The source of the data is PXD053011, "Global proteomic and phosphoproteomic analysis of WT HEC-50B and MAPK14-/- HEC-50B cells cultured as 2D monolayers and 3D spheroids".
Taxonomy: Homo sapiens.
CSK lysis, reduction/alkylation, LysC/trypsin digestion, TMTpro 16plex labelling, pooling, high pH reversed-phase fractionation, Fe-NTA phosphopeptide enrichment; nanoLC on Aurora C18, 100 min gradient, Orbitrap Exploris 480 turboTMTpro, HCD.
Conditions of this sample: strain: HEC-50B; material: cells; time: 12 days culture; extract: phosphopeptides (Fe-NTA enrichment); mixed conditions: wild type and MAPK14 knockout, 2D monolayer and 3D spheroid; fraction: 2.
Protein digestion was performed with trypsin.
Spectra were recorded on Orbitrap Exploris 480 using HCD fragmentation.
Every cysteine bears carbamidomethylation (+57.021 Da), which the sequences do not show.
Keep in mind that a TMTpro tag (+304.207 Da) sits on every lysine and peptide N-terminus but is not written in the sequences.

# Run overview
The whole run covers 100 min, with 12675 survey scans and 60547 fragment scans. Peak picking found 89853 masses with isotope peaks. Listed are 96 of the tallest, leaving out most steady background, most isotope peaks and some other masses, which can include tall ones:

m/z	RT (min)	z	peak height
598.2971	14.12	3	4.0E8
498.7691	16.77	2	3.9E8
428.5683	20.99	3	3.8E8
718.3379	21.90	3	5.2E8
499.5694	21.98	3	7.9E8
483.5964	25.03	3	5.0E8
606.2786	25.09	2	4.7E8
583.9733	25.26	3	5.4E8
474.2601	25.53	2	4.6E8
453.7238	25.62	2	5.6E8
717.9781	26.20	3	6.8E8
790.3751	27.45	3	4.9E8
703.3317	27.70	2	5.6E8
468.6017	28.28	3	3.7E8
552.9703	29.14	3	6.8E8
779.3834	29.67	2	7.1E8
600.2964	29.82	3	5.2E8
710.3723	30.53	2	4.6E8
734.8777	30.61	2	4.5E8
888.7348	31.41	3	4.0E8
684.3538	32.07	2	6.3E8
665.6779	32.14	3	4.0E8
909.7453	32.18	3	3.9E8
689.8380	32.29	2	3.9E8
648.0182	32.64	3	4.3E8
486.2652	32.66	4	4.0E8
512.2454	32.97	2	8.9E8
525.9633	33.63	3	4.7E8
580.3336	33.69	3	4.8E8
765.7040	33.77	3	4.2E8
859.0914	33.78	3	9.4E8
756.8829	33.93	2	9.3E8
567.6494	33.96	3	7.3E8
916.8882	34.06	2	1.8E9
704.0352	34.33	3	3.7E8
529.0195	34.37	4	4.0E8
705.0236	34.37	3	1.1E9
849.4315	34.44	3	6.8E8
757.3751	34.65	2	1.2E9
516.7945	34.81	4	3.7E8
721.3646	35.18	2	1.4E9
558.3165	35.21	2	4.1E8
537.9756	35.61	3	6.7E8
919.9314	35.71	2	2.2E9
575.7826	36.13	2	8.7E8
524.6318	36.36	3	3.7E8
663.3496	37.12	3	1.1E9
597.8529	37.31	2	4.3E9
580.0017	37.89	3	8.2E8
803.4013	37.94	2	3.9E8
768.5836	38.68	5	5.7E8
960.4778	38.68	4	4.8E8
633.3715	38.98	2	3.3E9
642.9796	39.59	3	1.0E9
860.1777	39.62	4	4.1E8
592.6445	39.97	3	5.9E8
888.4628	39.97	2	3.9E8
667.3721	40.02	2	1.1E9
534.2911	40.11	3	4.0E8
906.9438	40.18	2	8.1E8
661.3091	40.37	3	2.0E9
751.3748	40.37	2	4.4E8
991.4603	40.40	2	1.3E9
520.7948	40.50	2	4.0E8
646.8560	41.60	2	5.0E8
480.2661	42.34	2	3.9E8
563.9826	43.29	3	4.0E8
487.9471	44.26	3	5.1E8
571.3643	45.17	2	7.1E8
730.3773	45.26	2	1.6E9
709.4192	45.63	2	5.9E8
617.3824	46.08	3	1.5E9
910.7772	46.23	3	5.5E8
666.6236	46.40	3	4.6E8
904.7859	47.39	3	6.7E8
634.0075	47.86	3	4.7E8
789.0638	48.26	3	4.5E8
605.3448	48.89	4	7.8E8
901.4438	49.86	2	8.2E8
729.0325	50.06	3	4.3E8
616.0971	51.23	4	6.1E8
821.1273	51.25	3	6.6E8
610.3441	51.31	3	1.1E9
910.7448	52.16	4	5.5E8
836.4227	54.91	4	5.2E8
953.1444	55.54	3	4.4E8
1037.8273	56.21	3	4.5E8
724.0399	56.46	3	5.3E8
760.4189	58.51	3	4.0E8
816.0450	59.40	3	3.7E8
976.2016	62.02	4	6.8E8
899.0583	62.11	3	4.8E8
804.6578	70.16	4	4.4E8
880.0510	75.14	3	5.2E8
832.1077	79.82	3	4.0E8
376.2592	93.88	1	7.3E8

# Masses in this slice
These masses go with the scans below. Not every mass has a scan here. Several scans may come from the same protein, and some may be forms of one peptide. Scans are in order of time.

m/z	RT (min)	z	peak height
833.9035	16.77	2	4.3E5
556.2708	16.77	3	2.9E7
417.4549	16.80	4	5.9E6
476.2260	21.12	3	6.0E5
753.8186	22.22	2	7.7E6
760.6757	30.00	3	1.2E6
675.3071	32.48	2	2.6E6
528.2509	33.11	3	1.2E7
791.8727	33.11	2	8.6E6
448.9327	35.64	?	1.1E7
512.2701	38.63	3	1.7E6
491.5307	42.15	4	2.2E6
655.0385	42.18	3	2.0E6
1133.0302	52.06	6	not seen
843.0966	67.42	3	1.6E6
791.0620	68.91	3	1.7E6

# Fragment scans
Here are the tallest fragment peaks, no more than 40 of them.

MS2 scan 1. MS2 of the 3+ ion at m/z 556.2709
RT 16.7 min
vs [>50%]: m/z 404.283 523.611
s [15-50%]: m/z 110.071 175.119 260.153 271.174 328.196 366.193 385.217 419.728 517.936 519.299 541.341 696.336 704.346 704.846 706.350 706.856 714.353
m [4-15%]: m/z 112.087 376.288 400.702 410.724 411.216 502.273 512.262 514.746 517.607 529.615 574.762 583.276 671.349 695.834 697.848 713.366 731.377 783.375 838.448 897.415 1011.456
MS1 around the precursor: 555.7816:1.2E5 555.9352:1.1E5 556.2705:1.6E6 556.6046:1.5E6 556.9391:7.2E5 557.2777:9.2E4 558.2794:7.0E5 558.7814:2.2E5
Candidate sequences:
1. VHNNS[Phospho]PDTSRR, 99%
Annotated peaks: imm H at 110.071; imm R-NH3 at 112.087; y1 at 175.119; y4^2 at 260.153; b2^2 at 271.174; b3^2 at 328.196; y6^2 at 366.193; a1 at 376.288; b4^2 at 385.217; y7-H3PO4^2 at 400.702; b1 at 404.283; b5-H3PO4^2 at 419.728; y4-NH3 at 502.273; y9-H3PO4^2 at 514.746; y4 at 519.299; precursor-H3PO4^3 at 523.611; b2 at 541.341; y10-H3PO4^2 at 583.276; y6-H2O at 713.366; y6-NH3 at 714.353; y6 at 731.377; b5-H3PO4 at 838.448

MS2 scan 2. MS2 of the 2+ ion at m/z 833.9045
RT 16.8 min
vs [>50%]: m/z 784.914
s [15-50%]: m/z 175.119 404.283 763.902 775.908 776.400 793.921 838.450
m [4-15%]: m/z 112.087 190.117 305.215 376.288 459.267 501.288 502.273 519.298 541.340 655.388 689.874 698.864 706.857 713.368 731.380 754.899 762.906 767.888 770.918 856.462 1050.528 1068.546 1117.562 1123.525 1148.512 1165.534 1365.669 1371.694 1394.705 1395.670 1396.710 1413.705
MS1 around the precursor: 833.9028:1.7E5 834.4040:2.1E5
Same neutral mass as scan 1, in a different charge state and at about the same time. Shared peaks include that scan's b1, b2, y1, y4 and y6.
Candidate sequences:
1. VHNNS[Phospho]PDTSRR, 98%
Annotated peaks: imm R-NH3 at 112.087; y1 at 175.119; whole tag at 305.215; a1 at 376.288; b1 at 404.283; y4-H2O at 501.288; y4-NH3 at 502.273; y4 at 519.298; b2 at 541.340; b3 at 655.388; y6-H2O at 713.368; y6 at 731.380; precursor-H3PO4^2 at 784.914; b5-H3PO4 at 838.450; b7-H3PO4 at 1050.528; b7 at 1148.512; y10-H3PO4 at 1165.534; b10-H3PO4 at 1394.705

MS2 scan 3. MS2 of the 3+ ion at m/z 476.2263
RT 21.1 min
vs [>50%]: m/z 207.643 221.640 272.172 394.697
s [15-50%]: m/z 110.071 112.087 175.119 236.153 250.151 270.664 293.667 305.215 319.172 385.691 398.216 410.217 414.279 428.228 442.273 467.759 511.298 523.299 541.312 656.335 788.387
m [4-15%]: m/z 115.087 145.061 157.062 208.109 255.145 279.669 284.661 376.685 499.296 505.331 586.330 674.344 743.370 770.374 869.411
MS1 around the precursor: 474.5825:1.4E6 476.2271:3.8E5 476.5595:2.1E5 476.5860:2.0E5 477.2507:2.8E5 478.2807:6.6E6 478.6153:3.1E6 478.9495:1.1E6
Candidate sequences:
1. HGSSDISS[Phospho]PR, 90%
2. HGSSDIS[Phospho]SPR, 10%
These differ only in where the modification sits.
Annotated peaks (first sequence): imm H at 110.071; imm R-NH3 at 112.087; int. GS at 145.061; y1 at 175.119; b1^2 at 221.640; b2^2 at 250.151; y2-NH3 at 255.145; y2 at 272.172; b3-H2O^2 at 284.661; b3^2 at 293.667; whole tag at 305.215; b5-H2O^2 at 385.691; b5^2 at 394.697; a1 at 414.279; y4-H3PO4 at 428.228; b1 at 442.273; b2 at 499.296; y5-H3PO4 at 541.312; b3 at 586.330; y6-H3PO4 at 656.335; y7-H3PO4 at 743.370; b5-H2O at 770.374; b5 at 788.387

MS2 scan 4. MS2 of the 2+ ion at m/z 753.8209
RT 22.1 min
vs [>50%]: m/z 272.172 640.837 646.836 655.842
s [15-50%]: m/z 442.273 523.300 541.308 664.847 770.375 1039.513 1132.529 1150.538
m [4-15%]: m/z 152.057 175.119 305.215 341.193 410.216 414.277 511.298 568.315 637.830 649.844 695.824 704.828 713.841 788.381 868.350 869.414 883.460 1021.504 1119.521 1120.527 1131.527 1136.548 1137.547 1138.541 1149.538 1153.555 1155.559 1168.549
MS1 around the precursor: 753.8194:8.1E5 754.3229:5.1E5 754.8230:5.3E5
Relative to scan 3, this peptide measures about 79.97 Da heavier. The peaks in common include scan 3's b1, y1 and y2. Moved by the same mass: that scan's b5 to 868.350.
Candidate sequences:
1. HGS[Phospho]SDISS[Phospho]PR, 75%
2. HGSS[Phospho]DISS[Phospho]PR, 20%
These differ only in where the modification sits.
Annotated peaks (first sequence): y1 at 175.119; y2 at 272.172; whole tag at 305.215; y3-H3PO4 at 341.193; a1 at 414.277; b1 at 442.273; y5-H3PO4 at 541.308; b3-H3PO4 at 568.315; precursor-H3PO4^2 at 704.828; b5-H3PO4 at 770.375; b5 at 868.350; b6-H3PO4 at 883.460

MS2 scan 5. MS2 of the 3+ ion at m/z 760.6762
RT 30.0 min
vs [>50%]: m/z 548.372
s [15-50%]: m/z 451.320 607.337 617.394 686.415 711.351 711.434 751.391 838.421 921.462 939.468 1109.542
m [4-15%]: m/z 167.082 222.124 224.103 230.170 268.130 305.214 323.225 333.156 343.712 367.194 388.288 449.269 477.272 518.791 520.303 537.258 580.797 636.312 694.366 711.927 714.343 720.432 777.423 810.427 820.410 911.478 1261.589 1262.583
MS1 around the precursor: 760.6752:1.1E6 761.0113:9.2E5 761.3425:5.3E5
Candidate sequences:
1. GSASSGSTTS[Phospho]PTCS[Phospho]PK, 90%
2. GSASSGSTT[Phospho]SPTCS[Phospho]PK, 5%
These differ only in where the modification sits.
Annotated peaks (first sequence): whole tag at 305.214; b2 at 449.269; y1 at 451.320; b3 at 520.303; y6^2 at 537.258; y2 at 548.372; b4 at 607.337; y3-H3PO4 at 617.394; b5 at 694.366; b6 at 751.391; y4-H3PO4 at 777.423; a7 at 810.427; b7-H2O at 820.410; b7 at 838.421; a8 at 911.478; b8-H2O at 921.462; b8 at 939.468; b10-H3PO4 at 1109.542

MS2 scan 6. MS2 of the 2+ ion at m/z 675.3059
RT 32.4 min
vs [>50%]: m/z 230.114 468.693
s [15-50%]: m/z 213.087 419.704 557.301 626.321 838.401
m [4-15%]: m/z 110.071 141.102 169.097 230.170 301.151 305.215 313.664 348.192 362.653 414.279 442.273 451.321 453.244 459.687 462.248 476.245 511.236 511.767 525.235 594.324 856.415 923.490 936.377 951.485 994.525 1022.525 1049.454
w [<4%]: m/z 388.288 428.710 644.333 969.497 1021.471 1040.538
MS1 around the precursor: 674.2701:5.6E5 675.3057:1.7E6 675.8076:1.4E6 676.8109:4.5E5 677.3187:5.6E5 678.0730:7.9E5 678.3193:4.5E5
Candidate sequences:
1. HDS[Phospho]PDLAPN, 99%
Annotated peaks: imm H at 110.071; int. AP-CO at 141.102; int. AP at 169.097; y2-NH3 at 213.087; y2 at 230.114; y3 at 301.151; whole tag at 305.215; a1 at 414.279; b5-H3PO4^2 at 419.704; b1 at 442.273; b5-H2O^2 at 459.687; b5^2 at 468.693; b6-H3PO4^2 at 476.245; b7-H3PO4^2 at 511.767; b6^2 at 525.235; b2 at 557.301; b5-H3PO4 at 838.401; b5 at 936.377; b6-H3PO4 at 951.485; a6 at 1021.471; b7-H3PO4 at 1022.525; b6 at 1049.454

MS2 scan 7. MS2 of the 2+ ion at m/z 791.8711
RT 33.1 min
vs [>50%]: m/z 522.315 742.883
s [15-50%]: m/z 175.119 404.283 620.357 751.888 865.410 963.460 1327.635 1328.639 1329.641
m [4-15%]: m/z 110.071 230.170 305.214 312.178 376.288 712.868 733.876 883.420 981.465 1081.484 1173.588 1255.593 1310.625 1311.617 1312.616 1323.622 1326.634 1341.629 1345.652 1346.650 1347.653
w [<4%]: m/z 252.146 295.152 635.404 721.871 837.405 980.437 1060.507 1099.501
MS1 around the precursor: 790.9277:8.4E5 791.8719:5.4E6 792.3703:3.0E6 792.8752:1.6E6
Candidate sequences:
1. VTDGCGS[Phospho]PLHR, 99%
Annotated peaks: imm H at 110.071; y1 at 175.119; y2-NH3 at 295.152; whole tag at 305.214; y2 at 312.178; a1 at 376.288; b1 at 404.283; y4 at 522.315; b3 at 620.357; precursor-H3PO4^2 at 742.883; b5 at 837.405; y8-H3PO4 at 865.410; b7-H3PO4 at 963.460; y9-H3PO4 at 980.437; b8-H3PO4 at 1060.507; y10-H3PO4 at 1081.484; b9-H3PO4 at 1173.588

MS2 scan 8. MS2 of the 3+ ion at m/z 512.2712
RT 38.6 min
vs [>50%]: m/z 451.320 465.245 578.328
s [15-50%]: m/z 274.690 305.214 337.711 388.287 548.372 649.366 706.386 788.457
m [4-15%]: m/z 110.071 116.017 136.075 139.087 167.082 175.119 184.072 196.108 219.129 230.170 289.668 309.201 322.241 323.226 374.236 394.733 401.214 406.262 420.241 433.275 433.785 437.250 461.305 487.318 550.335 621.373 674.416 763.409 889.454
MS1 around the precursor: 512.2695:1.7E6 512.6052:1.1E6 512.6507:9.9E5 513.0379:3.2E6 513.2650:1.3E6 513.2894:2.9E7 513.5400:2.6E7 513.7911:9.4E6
Candidate sequences:
1. CLAGGGS[Phospho]PK, 99%
Annotated peaks: y2^2 at 274.690; whole tag at 305.214; y3-H3PO4^2 at 309.201; y4-H3PO4^2 at 337.711; y6-H3PO4^2 at 394.733; a1 at 437.250; y1 at 451.320; b1 at 465.245; y2 at 548.372; a2 at 550.335; b2 at 578.328; a3 at 621.373; b3 at 649.366; y4-H3PO4 at 674.416; b4 at 706.386; b5 at 763.409; y6-H3PO4 at 788.457; b7-H3PO4 at 889.454

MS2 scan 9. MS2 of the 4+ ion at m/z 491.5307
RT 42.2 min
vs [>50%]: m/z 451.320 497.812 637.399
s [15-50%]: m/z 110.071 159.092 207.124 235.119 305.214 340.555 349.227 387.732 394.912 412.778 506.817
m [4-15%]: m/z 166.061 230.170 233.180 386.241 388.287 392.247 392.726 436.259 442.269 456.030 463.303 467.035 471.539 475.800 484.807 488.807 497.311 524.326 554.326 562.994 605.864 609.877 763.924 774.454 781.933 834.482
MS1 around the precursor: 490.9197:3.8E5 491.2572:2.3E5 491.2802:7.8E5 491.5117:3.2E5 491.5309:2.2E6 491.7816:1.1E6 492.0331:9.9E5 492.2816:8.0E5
Candidate sequences:
1. SKTS[Phospho]PHWK, 95%
Annotated peaks: imm H at 110.071; imm W at 159.092; int. PH-CO at 207.124; int. PH at 235.119; whole tag at 305.214; y3^2 at 387.732; b1 at 392.247; b2^2 at 412.778; y4^2 at 436.259; y1 at 451.320; b3^2 at 463.303; precursor-H3PO4^4 at 467.035; b4-H3PO4^2 at 497.812; y2 at 637.399; y3 at 774.454

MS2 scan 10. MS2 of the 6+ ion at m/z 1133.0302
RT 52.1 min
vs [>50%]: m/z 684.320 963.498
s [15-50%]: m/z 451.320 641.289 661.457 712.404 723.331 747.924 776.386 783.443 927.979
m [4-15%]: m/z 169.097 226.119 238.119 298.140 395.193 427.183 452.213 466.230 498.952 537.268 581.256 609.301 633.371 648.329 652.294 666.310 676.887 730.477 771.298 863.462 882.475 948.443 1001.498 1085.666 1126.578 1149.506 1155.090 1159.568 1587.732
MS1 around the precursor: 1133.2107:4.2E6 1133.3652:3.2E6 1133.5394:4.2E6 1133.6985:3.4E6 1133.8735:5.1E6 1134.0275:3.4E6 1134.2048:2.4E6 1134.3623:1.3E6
Candidate sequences: no peptide assigned

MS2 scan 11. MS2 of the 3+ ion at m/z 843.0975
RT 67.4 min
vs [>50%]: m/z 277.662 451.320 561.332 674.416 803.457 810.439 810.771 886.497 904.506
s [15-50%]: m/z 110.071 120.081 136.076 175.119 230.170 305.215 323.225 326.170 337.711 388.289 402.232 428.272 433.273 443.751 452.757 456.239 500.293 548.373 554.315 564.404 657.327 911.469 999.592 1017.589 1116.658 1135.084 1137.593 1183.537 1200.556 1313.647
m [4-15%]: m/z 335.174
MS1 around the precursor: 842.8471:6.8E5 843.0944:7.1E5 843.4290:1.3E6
Candidate sequences:
1. QQLETLVLSSDLEDGS[Phospho]PRR, 99%
Annotated peaks: y1 at 175.119; y5-H3PO4^2 at 277.662; whole tag at 305.215; y6-H3PO4^2 at 335.174; y3 at 428.272; b1 at 433.273; y8-H3PO4^2 at 456.239; y5-H3PO4 at 554.315; b2 at 561.332; y12-H3PO4^2 at 657.327; b3 at 674.416; b4 at 803.457; precursor-H3PO4^3 at 810.439; precursor-H3PO4^3 13C at 810.771; b5-H2O at 886.497; b5 at 904.506; y8-H3PO4 at 911.469; b6 at 1017.589; b7 at 1116.658; y11-H3PO4 at 1200.556; y12-H3PO4 at 1313.647

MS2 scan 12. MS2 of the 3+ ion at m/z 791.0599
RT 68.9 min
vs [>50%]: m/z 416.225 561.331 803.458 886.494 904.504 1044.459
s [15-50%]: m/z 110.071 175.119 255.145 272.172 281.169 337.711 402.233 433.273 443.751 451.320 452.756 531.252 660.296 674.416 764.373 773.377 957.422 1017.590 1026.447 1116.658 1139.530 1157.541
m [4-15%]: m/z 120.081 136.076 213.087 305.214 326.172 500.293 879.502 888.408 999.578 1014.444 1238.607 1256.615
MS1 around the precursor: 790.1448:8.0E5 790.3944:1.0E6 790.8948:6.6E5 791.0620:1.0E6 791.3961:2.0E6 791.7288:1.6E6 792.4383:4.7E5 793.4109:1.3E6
Compared with scan 11, the neutral mass is about 156.11 Da lighter. The peaks in common include that scan's b1, b2, b3, b4, b5, b6, b7 and y1.
Candidate sequences:
1. QQLETLVLSS[Phospho]DLEDGSPR, 95%
2. QQLETLVLS[Phospho]SDLEDGSPR, 5%
These differ only in where the modification sits.
Annotated peaks (first sequence): y1 at 175.119; y2-NH3 at 255.145; y2 at 272.172; whole tag at 305.214; y4 at 416.225; b1 at 433.273; y5 at 531.252; b2 at 561.331; y6 at 660.296; b3 at 674.416; y7 at 773.377; b4 at 803.458; b5-H2O at 886.494; y8 at 888.408; b5 at 904.504; y9-H3PO4 at 957.422; b6-H2O at 999.578; b6 at 1017.590; y10-H3PO4 at 1044.459; b7 at 1116.658; y11-H3PO4 at 1157.541; y12-H3PO4 at 1256.615

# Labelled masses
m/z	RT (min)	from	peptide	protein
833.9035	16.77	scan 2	VHNNS[Phospho]PDTSRR	BUD13
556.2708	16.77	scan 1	VHNNS[Phospho]PDTSRR	BUD13
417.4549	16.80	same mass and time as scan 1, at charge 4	VHNNS[Phospho]PDTSRR	BUD13
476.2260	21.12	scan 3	HGSSDISS[Phospho]PR (site uncertain)	BUD13
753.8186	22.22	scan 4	HGS[Phospho]SDISS[Phospho]PR (site uncertain)	BUD13
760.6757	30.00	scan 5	GSASSGSTTS[Phospho]PTCS[Phospho]PK (site uncertain)	SAMD14
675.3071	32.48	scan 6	HDS[Phospho]PDLAPN	BUD13
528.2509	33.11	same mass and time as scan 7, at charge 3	VTDGCGS[Phospho]PLHR	SAMD14
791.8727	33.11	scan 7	VTDGCGS[Phospho]PLHR	SAMD14
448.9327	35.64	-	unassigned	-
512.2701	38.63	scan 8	CLAGGGS[Phospho]PK	CARD9
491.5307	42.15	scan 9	SKTS[Phospho]PHWK	BUD13
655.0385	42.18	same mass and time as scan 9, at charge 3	SKTS[Phospho]PHWK	BUD13
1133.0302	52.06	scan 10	unassigned	-
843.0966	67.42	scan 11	QQLETLVLSSDLEDGS[Phospho]PRR	CARD9
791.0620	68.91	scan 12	QQLETLVLSS[Phospho]DLEDGSPR (site uncertain)	CARD9

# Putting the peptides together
- Scans 1, 2, 3, 4, 6 and 9: 4 peptides of BUD13 homolog (BUD13, Q9BRD0). These scans cover residues 233-242, 244-254, 269-277 and 296-303 of its 619 residues.
- Scans 5 and 7: 2 peptides of Sterile alpha motif domain-containing protein 14 (SAMD14, Q8IZD0). These scans cover residues 71-81 and 247-262 of its 417 residues.
- Scans 8, 11 and 12: 3 peptides of Caspase recruitment domain-containing protein 9 (CARD9, Q9H257). These scans cover residues 416-434 and 454-462 of its 536 residues.